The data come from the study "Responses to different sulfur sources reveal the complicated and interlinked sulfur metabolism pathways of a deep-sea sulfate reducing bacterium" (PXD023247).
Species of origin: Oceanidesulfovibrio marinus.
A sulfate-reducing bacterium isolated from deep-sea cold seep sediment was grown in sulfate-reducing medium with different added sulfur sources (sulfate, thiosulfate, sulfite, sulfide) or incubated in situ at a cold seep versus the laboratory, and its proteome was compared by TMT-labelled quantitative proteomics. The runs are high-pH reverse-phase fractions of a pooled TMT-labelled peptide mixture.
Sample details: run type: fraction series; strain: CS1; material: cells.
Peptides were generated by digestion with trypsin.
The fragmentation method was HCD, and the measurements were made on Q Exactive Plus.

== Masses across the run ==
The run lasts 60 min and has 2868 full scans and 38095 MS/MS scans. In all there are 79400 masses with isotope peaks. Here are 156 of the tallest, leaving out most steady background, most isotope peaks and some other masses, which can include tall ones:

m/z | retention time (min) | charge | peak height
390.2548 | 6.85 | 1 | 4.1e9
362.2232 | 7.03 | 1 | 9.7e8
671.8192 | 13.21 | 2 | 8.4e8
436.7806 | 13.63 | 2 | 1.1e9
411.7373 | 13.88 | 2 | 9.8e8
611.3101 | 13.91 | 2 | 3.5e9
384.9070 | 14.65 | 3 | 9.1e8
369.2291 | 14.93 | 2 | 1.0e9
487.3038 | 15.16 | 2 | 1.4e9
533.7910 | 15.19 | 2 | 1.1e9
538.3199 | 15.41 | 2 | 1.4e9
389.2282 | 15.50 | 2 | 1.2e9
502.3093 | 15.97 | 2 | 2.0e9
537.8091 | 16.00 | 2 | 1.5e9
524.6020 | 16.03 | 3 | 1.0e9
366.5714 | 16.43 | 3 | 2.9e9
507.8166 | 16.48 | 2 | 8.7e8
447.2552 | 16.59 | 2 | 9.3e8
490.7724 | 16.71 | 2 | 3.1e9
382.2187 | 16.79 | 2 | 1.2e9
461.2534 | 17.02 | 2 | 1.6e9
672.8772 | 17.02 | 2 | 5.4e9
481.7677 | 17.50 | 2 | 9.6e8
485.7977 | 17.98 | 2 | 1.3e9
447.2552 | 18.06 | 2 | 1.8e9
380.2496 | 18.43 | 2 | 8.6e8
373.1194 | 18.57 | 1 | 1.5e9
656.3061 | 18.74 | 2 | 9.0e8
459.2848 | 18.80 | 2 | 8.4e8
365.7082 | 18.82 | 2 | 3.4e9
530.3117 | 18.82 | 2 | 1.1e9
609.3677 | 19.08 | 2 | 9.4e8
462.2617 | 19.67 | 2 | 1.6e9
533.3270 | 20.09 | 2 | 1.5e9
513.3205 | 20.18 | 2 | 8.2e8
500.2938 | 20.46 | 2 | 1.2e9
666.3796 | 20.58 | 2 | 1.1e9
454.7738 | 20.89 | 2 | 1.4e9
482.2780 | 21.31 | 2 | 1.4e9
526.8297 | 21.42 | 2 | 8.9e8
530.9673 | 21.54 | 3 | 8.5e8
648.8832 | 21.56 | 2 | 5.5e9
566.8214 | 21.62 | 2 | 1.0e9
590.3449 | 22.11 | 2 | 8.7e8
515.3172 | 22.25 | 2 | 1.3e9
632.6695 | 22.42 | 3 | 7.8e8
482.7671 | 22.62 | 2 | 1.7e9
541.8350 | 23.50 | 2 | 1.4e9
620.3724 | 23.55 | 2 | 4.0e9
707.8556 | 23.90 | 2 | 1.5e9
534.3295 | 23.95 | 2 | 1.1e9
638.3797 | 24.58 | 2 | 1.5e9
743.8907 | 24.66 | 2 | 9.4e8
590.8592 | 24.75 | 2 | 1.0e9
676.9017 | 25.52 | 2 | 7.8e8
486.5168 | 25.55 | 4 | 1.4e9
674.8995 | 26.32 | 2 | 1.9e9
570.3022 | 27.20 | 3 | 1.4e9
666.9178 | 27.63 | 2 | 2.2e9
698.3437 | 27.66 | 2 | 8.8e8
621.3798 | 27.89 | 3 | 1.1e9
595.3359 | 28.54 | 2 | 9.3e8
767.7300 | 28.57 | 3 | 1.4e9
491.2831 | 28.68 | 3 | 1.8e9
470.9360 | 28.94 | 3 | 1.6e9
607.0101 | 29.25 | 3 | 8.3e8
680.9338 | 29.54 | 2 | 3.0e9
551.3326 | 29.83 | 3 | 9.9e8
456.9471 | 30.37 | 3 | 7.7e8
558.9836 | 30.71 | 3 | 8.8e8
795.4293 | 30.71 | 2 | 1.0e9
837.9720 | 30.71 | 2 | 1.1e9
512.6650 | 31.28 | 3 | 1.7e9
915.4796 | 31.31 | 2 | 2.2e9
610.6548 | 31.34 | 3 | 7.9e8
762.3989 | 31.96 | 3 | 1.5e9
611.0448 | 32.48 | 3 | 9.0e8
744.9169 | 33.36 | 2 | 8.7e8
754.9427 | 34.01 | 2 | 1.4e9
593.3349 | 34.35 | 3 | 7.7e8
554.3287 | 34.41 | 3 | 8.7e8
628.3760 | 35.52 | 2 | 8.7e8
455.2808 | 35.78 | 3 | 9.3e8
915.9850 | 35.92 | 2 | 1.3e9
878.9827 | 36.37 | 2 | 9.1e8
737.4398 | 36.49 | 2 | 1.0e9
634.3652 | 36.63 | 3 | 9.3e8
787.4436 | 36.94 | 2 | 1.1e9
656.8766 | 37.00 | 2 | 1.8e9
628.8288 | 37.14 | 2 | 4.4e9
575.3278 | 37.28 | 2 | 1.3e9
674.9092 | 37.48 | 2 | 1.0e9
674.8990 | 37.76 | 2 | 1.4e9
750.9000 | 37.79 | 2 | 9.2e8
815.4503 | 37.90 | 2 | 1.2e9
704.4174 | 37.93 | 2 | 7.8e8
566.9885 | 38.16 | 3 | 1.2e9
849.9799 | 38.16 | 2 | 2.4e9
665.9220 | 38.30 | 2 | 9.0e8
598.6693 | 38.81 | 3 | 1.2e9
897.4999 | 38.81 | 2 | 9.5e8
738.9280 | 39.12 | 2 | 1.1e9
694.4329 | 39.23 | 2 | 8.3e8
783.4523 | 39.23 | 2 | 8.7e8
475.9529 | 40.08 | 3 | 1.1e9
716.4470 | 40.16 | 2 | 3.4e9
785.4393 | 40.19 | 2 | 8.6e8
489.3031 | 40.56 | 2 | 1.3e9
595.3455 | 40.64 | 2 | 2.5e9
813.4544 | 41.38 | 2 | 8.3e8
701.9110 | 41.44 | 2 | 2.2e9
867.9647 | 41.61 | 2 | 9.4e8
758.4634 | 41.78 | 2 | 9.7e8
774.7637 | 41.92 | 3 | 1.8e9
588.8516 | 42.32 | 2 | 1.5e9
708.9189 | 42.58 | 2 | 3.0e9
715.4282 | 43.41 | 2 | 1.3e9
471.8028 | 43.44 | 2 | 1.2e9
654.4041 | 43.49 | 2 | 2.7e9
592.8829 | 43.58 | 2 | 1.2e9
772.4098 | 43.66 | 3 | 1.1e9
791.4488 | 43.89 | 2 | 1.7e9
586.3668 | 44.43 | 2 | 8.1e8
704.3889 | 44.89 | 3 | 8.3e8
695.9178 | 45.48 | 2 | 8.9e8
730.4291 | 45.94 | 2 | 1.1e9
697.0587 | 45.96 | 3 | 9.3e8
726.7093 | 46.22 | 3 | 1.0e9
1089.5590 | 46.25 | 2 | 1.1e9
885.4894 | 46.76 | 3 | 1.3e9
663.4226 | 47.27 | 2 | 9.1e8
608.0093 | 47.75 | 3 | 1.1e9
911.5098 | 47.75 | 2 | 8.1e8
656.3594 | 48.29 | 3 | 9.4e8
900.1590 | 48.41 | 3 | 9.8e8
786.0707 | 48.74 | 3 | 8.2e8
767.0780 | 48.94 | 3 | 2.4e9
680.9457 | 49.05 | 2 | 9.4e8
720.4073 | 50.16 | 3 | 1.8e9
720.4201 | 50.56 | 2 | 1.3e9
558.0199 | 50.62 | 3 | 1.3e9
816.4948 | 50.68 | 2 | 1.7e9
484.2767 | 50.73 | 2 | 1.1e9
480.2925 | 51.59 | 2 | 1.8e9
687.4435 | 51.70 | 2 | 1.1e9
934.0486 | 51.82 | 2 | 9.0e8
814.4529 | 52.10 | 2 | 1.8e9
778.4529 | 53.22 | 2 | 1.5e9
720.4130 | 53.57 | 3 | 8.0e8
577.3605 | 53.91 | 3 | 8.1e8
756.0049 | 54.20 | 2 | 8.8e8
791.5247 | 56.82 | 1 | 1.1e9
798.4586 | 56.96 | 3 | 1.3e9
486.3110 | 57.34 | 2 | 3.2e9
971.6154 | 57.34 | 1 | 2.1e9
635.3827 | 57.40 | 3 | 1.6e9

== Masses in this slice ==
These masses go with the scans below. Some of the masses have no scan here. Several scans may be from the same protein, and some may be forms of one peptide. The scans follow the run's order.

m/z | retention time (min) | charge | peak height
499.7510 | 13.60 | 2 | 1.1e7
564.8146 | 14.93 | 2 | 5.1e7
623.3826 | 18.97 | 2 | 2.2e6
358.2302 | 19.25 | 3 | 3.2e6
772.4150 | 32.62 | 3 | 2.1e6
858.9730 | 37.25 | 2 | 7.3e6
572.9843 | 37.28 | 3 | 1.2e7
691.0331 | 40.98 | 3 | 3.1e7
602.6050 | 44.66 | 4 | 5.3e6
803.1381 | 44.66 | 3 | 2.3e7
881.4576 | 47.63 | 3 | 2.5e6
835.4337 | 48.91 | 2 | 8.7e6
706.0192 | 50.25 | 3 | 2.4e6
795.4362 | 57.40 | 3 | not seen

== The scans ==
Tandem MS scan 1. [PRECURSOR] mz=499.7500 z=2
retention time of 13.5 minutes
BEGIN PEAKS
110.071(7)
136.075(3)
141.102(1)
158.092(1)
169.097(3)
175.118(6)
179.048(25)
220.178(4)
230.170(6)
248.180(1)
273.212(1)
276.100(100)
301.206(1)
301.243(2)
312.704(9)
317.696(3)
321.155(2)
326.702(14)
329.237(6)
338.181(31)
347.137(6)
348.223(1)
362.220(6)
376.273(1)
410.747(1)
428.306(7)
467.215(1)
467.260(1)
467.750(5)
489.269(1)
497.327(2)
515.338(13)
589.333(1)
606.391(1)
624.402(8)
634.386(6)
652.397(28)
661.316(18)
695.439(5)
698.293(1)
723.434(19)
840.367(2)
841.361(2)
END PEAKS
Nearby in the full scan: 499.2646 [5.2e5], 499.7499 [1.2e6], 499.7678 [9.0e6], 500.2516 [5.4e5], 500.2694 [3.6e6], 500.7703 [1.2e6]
Rank 1: (+229.16)-AGMGDYR, near certain, 98%
Source protein: (4Fe-4S)-binding protein (E8L03_20465, A0ABX6NLA5)
Fragment annotation:
- 175.118: y1
- 338.181: y2
- 698.293: y6
- 301.206: b1
- 489.269: b3
- 661.316: b5
- 158.092: y1-NH3
- 321.155: y2-NH3
- 273.212: a1
- 136.075: Y immonium
- 230.170: tag ion

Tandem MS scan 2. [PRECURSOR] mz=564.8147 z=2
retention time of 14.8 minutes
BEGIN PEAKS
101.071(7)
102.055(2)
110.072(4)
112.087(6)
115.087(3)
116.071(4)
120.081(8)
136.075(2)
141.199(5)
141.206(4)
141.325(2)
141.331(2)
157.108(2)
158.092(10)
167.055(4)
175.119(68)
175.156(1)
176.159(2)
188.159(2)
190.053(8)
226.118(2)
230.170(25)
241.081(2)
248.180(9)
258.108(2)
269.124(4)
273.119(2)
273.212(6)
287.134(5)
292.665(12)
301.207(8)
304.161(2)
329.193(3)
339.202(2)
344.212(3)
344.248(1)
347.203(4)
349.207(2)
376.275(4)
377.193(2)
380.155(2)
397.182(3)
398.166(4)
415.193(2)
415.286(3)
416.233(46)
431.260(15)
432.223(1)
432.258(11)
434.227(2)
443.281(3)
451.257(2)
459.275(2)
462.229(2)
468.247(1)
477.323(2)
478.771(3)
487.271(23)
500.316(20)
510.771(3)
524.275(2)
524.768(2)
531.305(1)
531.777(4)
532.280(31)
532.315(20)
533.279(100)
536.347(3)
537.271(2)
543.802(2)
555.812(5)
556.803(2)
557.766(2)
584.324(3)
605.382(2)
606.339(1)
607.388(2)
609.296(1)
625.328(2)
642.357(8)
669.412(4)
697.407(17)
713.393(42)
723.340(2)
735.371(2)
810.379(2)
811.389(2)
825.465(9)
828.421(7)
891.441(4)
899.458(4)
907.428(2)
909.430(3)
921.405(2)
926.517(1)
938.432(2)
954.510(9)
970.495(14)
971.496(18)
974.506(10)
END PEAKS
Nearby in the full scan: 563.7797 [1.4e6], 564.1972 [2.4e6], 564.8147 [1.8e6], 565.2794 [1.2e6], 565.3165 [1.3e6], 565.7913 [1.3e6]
Rank 1: (+229.16)-ADAPLQER, near certain, 99%
Source protein: Dynamin family protein (E8L03_14545, A0ABX6NHM7)
Fragment annotation:
- 175.119: y1
- 304.161: y2
- 432.223: y3
- 642.357: y5
- 713.393: y6
- 828.421: y7
- 301.207: b1
- 416.233: b2
- 487.271: b3
- 584.324: b4
- 697.407: b5
- 825.465: b6
- 954.510: b7
- 157.108: y1-H2O
- 158.092: y1-NH3
- 287.134: y2-NH3
- 415.193: y3-NH3
- 625.328: y5-NH3
- 811.389: y7-NH3
- 273.212: a1
- 459.275: a3
- 669.412: a5
- 926.517: a7
- 555.812: prec-H2O^2+
- 339.202: internal-PLQ
- 468.247: internal-PLQE
- 101.071: Q immonium
- 102.055: E immonium
- 112.087: R-NH3 immonium
- 230.170: tag ion

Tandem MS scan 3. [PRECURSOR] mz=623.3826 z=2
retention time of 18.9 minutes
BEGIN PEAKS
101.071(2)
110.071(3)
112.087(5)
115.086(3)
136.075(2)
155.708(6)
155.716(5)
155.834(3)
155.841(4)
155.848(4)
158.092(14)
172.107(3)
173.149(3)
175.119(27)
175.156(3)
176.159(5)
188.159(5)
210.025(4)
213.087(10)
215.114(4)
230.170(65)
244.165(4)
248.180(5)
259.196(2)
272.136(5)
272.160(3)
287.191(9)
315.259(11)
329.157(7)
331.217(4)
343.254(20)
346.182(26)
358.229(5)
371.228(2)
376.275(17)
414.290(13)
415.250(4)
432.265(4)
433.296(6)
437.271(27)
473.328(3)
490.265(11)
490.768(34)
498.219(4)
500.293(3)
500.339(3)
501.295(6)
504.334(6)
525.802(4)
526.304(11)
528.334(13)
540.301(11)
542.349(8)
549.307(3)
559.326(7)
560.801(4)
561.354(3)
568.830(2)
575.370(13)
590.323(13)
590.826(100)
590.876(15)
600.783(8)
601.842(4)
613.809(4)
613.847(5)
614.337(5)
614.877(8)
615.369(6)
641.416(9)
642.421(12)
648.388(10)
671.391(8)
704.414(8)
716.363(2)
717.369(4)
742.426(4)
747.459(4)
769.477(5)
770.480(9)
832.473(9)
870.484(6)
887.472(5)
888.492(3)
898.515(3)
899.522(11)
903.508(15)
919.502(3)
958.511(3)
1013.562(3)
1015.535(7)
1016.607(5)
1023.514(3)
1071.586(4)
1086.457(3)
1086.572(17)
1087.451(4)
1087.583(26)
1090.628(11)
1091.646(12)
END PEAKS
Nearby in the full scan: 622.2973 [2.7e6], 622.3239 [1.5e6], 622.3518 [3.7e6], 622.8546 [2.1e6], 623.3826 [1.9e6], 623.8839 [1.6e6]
Rank 1: (+229.16)-LAQEAQK(+229.16), near certain, 99%
Source protein: HPr family phosphocarrier protein (DQK91_00150, A0A6P1ZLJ2)
Fragment annotation:
- 376.275: y1
- 504.334: y2
- 575.370: y3
- 704.414: y4
- 832.473: y5
- 903.508: y6
- 343.254: b1
- 414.290: b2
- 542.349: b3
- 671.391: b4
- 742.426: b5
- 870.484: b6
- 315.259: a1
- 101.071: Q immonium
- 230.170: tag ion

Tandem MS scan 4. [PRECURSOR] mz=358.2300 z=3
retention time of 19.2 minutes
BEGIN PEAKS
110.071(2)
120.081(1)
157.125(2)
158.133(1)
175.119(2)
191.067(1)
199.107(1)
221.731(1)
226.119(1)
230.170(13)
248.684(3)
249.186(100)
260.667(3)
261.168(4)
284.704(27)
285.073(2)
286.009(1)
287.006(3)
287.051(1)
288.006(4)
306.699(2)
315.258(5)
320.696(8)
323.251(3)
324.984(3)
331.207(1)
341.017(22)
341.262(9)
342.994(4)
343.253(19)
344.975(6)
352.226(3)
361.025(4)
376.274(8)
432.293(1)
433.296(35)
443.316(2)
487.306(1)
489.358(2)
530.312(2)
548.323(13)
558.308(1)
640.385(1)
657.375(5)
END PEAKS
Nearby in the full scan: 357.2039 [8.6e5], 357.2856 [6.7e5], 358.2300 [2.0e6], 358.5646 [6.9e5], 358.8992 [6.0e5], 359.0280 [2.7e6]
Rank 1: unassigned

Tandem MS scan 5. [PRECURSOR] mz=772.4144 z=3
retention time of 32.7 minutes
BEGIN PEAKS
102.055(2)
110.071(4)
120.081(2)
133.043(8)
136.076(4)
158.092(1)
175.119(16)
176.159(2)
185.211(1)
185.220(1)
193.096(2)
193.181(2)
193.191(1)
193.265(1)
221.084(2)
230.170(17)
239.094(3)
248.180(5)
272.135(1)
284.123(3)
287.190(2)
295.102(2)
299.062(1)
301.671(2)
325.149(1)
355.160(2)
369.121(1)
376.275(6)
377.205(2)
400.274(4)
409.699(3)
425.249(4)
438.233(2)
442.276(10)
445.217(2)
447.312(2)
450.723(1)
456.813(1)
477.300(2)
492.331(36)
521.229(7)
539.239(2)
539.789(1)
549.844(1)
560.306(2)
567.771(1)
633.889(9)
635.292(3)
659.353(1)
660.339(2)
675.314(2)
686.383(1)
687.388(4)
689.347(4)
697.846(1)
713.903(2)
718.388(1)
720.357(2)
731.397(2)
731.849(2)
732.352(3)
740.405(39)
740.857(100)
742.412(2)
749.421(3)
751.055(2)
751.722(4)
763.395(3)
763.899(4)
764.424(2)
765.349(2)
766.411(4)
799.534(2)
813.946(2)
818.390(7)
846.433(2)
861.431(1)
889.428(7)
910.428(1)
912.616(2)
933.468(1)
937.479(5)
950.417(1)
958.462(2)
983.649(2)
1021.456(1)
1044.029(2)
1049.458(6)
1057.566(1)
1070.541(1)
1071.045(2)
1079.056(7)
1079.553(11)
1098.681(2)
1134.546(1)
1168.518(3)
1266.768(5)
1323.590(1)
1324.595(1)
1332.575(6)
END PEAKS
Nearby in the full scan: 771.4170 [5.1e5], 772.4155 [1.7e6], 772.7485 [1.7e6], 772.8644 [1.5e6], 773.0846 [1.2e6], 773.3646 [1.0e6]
Rank 1: (+229.16)-GLC(+57.02)EEAC(+57.02)PADAIK(+229.16)PGIR, near certain, 99%
Source protein: (4Fe-4S)-binding protein (E8L03_20465, A0ABX6NLA5)
Fragment annotation:
- 175.119: y1
- 442.276: y4
- 799.534: y5
- 912.616: y6
- 456.813: y6^2+
- 983.649: y7
- 492.331: y7^2+
- 1098.681: y8
- 549.844: y8^2+
- 1266.768: y10
- 633.889: y10^2+
- 713.903: y11^2+
- 749.421: y12^2+
- 813.946: y13^2+
- 287.190: b1
- 400.274: b2
- 560.306: b3
- 689.347: b4
- 818.390: b5
- 889.428: b6
- 1049.458: b7
- 1332.575: b10
- 937.479: b13^2+
- 158.092: y1-NH3
- 425.249: y4-NH3
- 861.431: a6
- 1021.456: a7
- 766.411: prec-H2O^3+
- 284.123: internal-PAD
- 355.160: internal-PADA
- 102.055: E immonium
- 133.043: C(cam) immonium
- 230.170: tag ion

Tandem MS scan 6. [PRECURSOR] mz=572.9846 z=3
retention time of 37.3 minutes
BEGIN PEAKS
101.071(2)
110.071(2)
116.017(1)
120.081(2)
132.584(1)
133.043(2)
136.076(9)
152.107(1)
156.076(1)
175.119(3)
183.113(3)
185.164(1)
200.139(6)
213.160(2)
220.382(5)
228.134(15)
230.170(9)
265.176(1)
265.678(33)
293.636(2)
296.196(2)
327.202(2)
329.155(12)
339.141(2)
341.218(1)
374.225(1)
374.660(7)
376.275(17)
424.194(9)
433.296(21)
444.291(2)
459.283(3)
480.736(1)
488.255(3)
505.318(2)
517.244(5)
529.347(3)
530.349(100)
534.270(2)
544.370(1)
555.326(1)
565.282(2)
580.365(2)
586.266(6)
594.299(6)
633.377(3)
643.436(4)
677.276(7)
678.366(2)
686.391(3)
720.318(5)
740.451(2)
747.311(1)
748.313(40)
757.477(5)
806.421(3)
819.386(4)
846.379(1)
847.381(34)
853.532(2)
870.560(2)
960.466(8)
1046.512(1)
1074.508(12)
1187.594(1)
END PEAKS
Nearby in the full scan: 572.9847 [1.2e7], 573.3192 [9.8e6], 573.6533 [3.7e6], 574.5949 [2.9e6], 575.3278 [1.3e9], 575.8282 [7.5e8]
Rank 1: (+229.16)-GDDC(+57.02)AVLNLPGK(+229.16), near certain, 99%
Source protein: Thiamine-monophosphate kinase (thiL, A0ABX6NFU7)
Fragment annotation:
- 376.275: y1
- 433.296: y2
- 530.349: y3
- 265.678: y3^2+
- 643.436: y4
- 757.477: y5
- 870.560: y6
- 517.244: b3
- 677.276: b4
- 748.313: b5
- 847.381: b6
- 960.466: b7
- 1074.508: b8
- 1187.594: b9
- 740.451: y5-NH3
- 853.532: y6-NH3
- 374.225: a2
- 720.318: a5
- 819.386: a6
- 1046.512: a8
- 185.164: internal-VL-CO
- 200.139: internal-LN-CO
- 213.160: internal-VL
- 228.134: internal-LN
- 327.202: internal-VLN
- 341.218: internal-LNL
- 133.043: C(cam) immonium
- 230.170: tag ion

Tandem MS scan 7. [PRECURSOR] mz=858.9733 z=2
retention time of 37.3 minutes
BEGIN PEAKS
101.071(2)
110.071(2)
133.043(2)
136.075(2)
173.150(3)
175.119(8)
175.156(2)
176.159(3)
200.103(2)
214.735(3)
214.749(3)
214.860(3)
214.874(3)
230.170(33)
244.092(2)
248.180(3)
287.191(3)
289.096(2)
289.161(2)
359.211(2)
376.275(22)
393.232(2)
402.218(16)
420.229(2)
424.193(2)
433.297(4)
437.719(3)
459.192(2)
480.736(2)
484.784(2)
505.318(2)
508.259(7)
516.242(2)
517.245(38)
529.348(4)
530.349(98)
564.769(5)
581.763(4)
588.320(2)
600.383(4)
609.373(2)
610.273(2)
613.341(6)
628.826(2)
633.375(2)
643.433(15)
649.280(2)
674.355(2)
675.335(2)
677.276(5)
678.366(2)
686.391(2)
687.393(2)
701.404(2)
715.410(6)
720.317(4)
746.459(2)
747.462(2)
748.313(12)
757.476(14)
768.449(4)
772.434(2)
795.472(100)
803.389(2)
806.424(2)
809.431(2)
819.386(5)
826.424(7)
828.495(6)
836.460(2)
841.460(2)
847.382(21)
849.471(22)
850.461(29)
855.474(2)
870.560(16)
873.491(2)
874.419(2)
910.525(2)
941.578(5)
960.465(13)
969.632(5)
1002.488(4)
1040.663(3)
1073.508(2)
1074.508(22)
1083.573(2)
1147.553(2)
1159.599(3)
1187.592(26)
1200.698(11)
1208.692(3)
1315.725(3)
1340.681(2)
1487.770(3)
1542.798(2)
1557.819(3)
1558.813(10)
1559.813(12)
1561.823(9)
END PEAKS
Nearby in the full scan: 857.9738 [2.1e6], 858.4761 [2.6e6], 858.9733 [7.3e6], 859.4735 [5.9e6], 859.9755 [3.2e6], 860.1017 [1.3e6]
Same neutral mass as scan 6, in a different charge state and at about the same time. Shared peaks include scan 6's b8, b9, y1, y2, y3, y4, y5 and y6.
Rank 1: (+229.16)-GDDC(+57.02)AVLNLPGK(+229.16), near certain, 99%
Source protein: Thiamine-monophosphate kinase (thiL, A0ABX6NFU7)
Fragment annotation:
- 376.275: y1
- 433.297: y2
- 530.349: y3
- 643.433: y4
- 757.476: y5
- 870.560: y6
- 969.632: y7
- 1040.663: y8
- 1200.698: y9
- 1315.725: y10
- 287.191: b1
- 402.218: b2
- 517.245: b3
- 677.276: b4
- 748.313: b5
- 847.382: b6
- 960.465: b7
- 1074.508: b8
- 1187.592: b9
- 649.280: a4
- 720.317: a5
- 819.386: a6
- 1159.599: a9
- 850.461: prec-NH3^2+
- 133.043: C(cam) immonium
- 230.170: tag ion

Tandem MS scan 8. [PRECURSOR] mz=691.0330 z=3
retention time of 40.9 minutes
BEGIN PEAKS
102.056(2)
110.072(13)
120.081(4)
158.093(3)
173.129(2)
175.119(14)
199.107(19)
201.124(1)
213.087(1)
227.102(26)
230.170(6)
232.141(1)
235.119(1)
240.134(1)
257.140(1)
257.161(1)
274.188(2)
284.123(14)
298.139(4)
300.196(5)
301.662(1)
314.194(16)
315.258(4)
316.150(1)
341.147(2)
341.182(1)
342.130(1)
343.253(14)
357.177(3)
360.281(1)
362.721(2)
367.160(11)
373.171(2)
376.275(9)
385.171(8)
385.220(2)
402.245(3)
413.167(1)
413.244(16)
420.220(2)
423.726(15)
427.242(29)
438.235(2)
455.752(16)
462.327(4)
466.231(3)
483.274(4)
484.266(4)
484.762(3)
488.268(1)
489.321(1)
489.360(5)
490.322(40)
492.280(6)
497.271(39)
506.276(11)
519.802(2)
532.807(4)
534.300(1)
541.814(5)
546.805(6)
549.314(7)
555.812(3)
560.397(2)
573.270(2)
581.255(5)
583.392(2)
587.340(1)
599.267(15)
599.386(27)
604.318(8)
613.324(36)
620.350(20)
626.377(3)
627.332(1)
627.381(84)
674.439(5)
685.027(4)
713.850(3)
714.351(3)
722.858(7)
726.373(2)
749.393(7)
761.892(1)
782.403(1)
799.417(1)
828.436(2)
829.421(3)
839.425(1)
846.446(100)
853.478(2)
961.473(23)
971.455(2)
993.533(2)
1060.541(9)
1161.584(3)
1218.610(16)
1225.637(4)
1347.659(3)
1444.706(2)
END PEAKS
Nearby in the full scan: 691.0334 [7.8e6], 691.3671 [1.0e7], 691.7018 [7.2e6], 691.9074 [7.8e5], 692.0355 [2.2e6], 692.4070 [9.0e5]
Rank 1: (+229.16)-LFHPEGTVDPEAFQVR, near certain, 99%
Source protein: Phenylacetate--CoA ligase (E8L03_04180, A0ABX6NNG0)
Fragment annotation:
- 175.119: y1
- 274.188: y2
- 402.245: y3
- 549.314: y4
- 620.350: y5
- 749.393: y6
- 846.446: y7
- 423.726: y7^2+
- 961.473: y8
- 1060.541: y9
- 1161.584: y10
- 1218.610: y11
- 1347.659: y12
- 1444.706: y13
- 722.858: y13^2+
- 343.253: b1
- 490.322: b2
- 627.381: b3
- 314.194: b3^2+
- 362.721: b4^2+
- 853.478: b5
- 427.242: b5^2+
- 455.752: b6^2+
- 506.276: b7^2+
- 555.812: b8^2+
- 1225.637: b9
- 613.324: b9^2+
- 726.373: b11^2+
- 761.892: b12^2+
- 158.093: y1-NH3
- 257.161: y2-NH3
- 385.220: y3-NH3
- 828.436: y7-H2O
- 829.421: y7-NH3
- 713.850: y13-H2O^2+
- 993.533: b7-H2O
- 497.271: b7-H2O^2+
- 546.805: b8-H2O^2+
- 604.318: b9-H2O^2+
- 315.258: a1
- 462.327: a2
- 599.386: a3
- 685.027: prec-H2O^3+
- 173.129: internal-TV-CO
- 199.107: internal-PE-CO
- 201.124: internal-TV
- 213.087: internal-DP
- 227.102: internal-PE
- 235.119: internal-HP
- 284.123: internal-PEG
- 298.139: internal-PEA
- 316.150: internal-TVD
- 342.130: internal-DPE
- 373.171: internal-GTVD
- 385.171: internal-PEGT
- 413.167: internal-DPEA
- 573.270: internal-PEAFQ
- 599.267: internal-PEGTVD
- 102.056: E immonium
- 110.072: H immonium
- 120.081: F immonium
- 230.170: tag ion
- 714.351: y13-H2O^2+ 13C

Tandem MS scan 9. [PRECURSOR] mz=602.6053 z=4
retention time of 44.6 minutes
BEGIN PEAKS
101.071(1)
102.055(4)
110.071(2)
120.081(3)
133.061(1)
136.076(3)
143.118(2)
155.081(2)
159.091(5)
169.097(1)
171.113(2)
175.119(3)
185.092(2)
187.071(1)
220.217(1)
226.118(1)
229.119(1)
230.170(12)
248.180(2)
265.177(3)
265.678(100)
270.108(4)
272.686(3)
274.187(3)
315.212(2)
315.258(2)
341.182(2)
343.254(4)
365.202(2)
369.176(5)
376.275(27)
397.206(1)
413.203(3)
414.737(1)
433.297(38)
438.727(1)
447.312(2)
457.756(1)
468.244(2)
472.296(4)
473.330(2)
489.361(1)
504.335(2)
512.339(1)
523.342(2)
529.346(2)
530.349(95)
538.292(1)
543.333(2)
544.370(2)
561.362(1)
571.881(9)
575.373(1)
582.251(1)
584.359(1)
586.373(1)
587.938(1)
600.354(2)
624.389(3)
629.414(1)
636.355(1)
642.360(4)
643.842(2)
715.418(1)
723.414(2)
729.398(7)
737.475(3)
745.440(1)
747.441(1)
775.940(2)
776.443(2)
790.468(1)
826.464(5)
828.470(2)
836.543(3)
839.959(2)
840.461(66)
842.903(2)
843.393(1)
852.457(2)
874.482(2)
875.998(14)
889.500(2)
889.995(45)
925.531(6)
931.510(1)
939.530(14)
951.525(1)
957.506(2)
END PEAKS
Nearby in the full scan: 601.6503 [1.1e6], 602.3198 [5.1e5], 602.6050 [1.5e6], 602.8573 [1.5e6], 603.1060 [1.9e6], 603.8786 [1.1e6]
Rank 1: (+229.16)-LEQEVEGLRPIGEVVPGK(+229.16), near certain, 99%
Source protein: Thiamine-monophosphate kinase (thiL, A0ABX6NFU7)
Fragment annotation:
- 376.275: y1
- 433.297: y2
- 530.349: y3
- 265.678: y3^2+
- 629.414: y4
- 315.212: y4^2+
- 790.468: y13^2+
- 343.254: b1
- 472.296: b2
- 600.354: b3
- 729.398: b4
- 828.470: b5
- 957.506: b6
- 642.360: b9^2+
- 775.940: b12^2+
- 840.461: b13^2+
- 889.995: b14^2+
- 939.530: b15^2+
- 512.339: y3-H2O
- 315.258: a1
- 143.118: internal-GL-CO
- 155.081: internal-PG
- 171.113: internal-GL
- 187.071: internal-EG
- 229.119: internal-EV
- 397.206: internal-PIGE
- 101.071: Q immonium
- 102.055: E immonium
- 230.170: tag ion
- 776.443: b12^2+ 13C

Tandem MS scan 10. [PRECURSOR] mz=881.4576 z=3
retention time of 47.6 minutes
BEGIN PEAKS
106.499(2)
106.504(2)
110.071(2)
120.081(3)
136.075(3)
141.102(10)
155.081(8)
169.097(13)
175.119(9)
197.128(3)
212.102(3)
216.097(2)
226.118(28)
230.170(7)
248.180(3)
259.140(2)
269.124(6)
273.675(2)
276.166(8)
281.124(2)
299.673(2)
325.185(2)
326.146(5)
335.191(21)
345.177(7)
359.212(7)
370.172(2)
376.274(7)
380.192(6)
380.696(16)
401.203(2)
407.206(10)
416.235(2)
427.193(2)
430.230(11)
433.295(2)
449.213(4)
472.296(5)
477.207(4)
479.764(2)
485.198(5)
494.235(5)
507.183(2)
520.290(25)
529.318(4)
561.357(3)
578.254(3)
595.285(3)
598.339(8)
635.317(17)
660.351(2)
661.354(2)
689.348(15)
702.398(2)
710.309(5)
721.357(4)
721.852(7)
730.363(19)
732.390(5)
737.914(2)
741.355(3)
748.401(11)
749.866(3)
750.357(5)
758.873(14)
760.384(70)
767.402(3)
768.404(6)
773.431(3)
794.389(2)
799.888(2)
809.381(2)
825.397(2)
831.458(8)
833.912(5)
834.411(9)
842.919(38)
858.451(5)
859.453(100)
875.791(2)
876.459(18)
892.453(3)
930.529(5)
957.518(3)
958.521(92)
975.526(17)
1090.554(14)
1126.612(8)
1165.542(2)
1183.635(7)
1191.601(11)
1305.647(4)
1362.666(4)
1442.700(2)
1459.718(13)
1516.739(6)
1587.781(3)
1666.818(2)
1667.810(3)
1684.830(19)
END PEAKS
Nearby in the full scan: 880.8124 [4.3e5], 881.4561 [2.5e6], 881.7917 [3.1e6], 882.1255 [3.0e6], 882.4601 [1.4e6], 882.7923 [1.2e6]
Rank 1: (+229.16)-ELGC(+57.02)AVVPAGPGNTDVQIDLMTR, near certain, 99%
Source protein: Phenylacetate--CoA ligase (E8L03_04180, A0ABX6NNG0)
Fragment annotation:
- 175.119: y1
- 276.166: y2
- 407.206: y3
- 520.290: y4
- 635.317: y5
- 748.401: y6
- 876.459: y7
- 975.526: y8
- 1090.554: y9
- 1191.601: y10
- 1305.647: y11
- 1362.666: y12
- 1459.718: y13
- 730.363: y13^2+
- 1516.739: y14
- 758.873: y14^2+
- 1587.781: y15
- 794.389: y15^2+
- 1684.830: y16
- 842.919: y16^2+
- 892.453: y17^2+
- 359.212: b1
- 472.296: b2
- 529.318: b3
- 689.348: b4
- 760.384: b5
- 859.453: b6
- 958.521: b7
- 1126.612: b9
- 1183.635: b10
- 1667.810: b15
- 259.140: y2-NH3
- 858.451: y7-H2O
- 957.518: y8-H2O
- 1442.700: y13-NH3
- 721.357: y13-H2O^2+
- 721.852: y13-NH3^2+
- 749.866: y14-H2O^2+
- 750.357: y14-NH3^2+
- 1666.818: y16-H2O
- 833.912: y16-H2O^2+
- 834.411: y16-NH3^2+
- 661.354: a4
- 732.390: a5
- 831.458: a6
- 930.529: a7
- 141.102: internal-PA-CO
- 155.081: internal-GP
- 169.097: internal-PA
- 197.128: internal-VP
- 212.102: internal-GPG
- 216.097: internal-NT
- 226.118: internal-PAG
- 269.124: internal-PGN
- 325.185: internal-VPAG
- 326.146: internal-GPGN
- 370.172: internal-PGNT
- 380.192: internal-PAGPG
- 485.198: internal-PGNTD
- 494.235: internal-PAGPGN
- 230.170: tag ion

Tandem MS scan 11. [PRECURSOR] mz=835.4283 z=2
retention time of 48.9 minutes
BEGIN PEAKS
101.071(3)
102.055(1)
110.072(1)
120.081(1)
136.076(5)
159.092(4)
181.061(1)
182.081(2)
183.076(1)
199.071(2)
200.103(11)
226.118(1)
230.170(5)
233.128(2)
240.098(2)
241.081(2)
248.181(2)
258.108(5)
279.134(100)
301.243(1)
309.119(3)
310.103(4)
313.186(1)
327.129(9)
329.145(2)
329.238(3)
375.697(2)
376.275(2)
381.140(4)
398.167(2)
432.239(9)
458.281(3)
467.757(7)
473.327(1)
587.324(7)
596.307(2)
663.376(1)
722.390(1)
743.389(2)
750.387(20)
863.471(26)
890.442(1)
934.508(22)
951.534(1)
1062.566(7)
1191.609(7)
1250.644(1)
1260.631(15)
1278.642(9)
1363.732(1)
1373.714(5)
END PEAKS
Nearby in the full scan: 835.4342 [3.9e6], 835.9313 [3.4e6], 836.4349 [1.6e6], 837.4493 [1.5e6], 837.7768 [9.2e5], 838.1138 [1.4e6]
Rank 1: (+229.16)-VEEYLAQESIPY, near certain, 99%
Source protein: (4Fe-4S)-binding protein (E8L03_20465, A0ABX6NLA5)
Fragment annotation:
- 182.081: y1
- 279.134: y2
- 329.238: b1
- 458.281: b2
- 587.324: b3
- 750.387: b4
- 863.471: b5
- 934.508: b6
- 1062.566: b7
- 1191.609: b8
- 1278.642: b9
- 1260.631: b9-H2O
- 1373.714: b10-H2O
- 301.243: a1
- 722.390: a4
- 1250.644: a9
- 200.103: internal-AQ
- 240.098: internal-QE-H2O
- 258.108: internal-QE
- 313.186: internal-LAQ
- 329.145: internal-AQE
- 101.071: Q immonium
- 102.055: E immonium
- 136.076: Y immonium
- 230.170: tag ion

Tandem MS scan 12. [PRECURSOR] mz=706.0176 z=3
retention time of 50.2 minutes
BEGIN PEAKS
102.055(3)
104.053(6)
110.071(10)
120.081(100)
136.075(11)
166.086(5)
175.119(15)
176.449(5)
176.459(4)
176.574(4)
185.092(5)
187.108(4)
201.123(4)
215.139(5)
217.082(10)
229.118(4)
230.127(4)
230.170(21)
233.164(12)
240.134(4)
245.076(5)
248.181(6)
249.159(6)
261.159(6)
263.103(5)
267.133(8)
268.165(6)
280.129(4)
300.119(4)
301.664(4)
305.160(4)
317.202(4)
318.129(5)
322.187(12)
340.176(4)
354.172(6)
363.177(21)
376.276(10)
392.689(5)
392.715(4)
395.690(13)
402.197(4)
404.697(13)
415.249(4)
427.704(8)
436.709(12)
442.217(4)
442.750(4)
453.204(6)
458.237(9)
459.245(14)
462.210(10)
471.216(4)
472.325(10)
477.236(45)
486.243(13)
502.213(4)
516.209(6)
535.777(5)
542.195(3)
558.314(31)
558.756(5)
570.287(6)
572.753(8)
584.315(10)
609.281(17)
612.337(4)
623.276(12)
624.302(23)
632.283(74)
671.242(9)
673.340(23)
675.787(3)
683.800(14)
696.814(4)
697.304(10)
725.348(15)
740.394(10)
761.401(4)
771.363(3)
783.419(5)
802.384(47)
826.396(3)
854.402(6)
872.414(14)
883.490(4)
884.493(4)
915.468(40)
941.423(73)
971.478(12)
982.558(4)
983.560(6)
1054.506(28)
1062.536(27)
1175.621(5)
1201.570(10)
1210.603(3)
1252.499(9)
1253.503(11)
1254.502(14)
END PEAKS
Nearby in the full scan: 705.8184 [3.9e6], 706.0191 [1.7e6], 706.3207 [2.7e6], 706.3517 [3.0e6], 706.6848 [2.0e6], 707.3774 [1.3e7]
Rank 1: (+229.16)-SC(+57.02)FTTDLFLEDVHFR, near certain, 99%
Source protein: Thiamine-monophosphate kinase (thiL, A0ABX6NFU7)
Fragment annotation:
- 175.119: y1
- 322.187: y2
- 459.245: y3
- 230.127: y3^2+
- 558.314: y4
- 673.340: y5
- 802.384: y6
- 915.468: y7
- 458.237: y7^2+
- 1062.536: y8
- 1175.621: y9
- 317.202: b1
- 477.236: b2
- 624.302: b3
- 725.348: b4
- 826.396: b5
- 941.423: b6
- 1054.506: b7
- 1201.570: b8
- 305.160: y2-NH3
- 442.217: y3-NH3
- 392.689: y6-H2O^2+
- 201.123: internal-DL-CO
- 217.082: internal-TD
- 229.118: internal-DL
- 233.164: internal-LF-CO
- 245.076: internal-ED
- 261.159: internal-LF
- 300.119: internal-TTD-H2O
- 318.129: internal-TTD
- 102.055: E immonium
- 110.071: H immonium
- 120.081: F immonium
- 230.170: tag ion

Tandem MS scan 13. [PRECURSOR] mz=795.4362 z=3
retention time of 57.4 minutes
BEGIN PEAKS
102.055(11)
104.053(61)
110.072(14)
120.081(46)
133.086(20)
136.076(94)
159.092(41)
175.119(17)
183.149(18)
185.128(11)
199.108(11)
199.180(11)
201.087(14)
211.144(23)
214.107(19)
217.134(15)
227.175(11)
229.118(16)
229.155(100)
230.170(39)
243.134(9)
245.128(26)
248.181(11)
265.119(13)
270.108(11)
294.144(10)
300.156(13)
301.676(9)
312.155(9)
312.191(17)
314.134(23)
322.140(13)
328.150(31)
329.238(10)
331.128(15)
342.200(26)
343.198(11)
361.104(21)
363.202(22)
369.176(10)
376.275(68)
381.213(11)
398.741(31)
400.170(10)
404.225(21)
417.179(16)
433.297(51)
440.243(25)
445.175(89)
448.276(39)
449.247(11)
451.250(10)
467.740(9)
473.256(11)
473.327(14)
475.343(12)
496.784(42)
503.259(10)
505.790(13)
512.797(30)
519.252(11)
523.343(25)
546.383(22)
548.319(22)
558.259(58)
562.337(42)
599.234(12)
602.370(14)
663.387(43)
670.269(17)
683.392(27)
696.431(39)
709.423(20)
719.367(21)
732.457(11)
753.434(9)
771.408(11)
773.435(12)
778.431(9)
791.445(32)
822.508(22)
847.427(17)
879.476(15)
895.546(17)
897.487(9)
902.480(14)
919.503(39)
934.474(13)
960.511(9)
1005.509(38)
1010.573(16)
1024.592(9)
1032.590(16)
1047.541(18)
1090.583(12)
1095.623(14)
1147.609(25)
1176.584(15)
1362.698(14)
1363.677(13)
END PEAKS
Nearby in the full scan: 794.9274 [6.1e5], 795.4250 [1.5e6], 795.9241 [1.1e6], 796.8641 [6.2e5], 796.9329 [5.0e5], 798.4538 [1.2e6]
Rank 1: (+229.16)-ENPLLVEALESLQSLDSAAR, very likely, 90%
Source protein: Dynamin family protein (E8L03_14545, A0ABX6NHM7)
Fragment annotation:
- 175.119: y1
- 404.225: y4
- 519.252: y5
- 719.367: y7
- 847.427: y8
- 960.511: y9
- 1047.541: y10
- 1176.584: y11
- 473.256: b2
- 683.392: b4
- 895.546: b6
- 1024.592: b7
- 1095.623: b8
- 102.055: E immonium
- 230.170: tag ion

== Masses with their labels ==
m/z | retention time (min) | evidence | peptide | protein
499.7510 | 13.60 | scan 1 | (+229.16)-AGMGDYR | (4Fe-4S)-binding protein (A0ABX6NLA5)
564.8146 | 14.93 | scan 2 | (+229.16)-ADAPLQER | Dynamin family protein (A0ABX6NHM7)
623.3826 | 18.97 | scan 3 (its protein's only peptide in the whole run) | (+229.16)-LAQEAQK(+229.16) | HPr family phosphocarrier protein (A0A6P1ZLJ2) (rests on one peptide)
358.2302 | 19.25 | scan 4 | not assigned | -
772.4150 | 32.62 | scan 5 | (+229.16)-GLC(+57.02)EEAC(+57.02)PADAIK(+229.16)PGIR | (4Fe-4S)-binding protein (A0ABX6NLA5)
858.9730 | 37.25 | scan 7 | (+229.16)-GDDC(+57.02)AVLNLPGK(+229.16) | thiL
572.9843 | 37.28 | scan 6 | (+229.16)-GDDC(+57.02)AVLNLPGK(+229.16) | thiL
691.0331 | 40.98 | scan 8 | (+229.16)-LFHPEGTVDPEAFQVR | Phenylacetate--CoA ligase (A0ABX6NNG0)
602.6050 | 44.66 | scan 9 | (+229.16)-LEQEVEGLRPIGEVVPGK(+229.16) | thiL
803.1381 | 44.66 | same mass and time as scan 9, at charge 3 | (+229.16)-LEQEVEGLRPIGEVVPGK(+229.16) | thiL
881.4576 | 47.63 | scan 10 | (+229.16)-ELGC(+57.02)AVVPAGPGNTDVQIDLMTR | Phenylacetate--CoA ligase (A0ABX6NNG0)
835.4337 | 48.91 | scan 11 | (+229.16)-VEEYLAQESIPY | (4Fe-4S)-binding protein (A0ABX6NLA5)
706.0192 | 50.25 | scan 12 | (+229.16)-SC(+57.02)FTTDLFLEDVHFR | thiL
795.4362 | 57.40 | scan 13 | (+229.16)-ENPLLVEALESLQSLDSAAR | Dynamin family protein (A0ABX6NHM7)

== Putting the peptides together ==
- Scans 1, 5 and 11: 3 peptides of (4Fe-4S)-binding protein (E8L03_20465, A0ABX6NLA5). These scans cover residues 105-121 and 240-258 of its 308 residues.
- Scans 2 and 13: 2 peptides of Dynamin family protein (E8L03_14545, A0ABX6NHM7). These scans cover residues 19-26 and 44-63 of its 517 residues.
- Scans 6, 7, 9 and 12: 3 peptides of Thiamine-monophosphate kinase (thiL, A0ABX6NFU7). These scans cover residues 46-72 and 307-324 of its 343 residues.
- Scans 8 and 10: 2 peptides of Phenylacetate--CoA ligase (E8L03_04180, A0ABX6NNG0). These scans cover residues 107-129 and 326-341 of its 374 residues.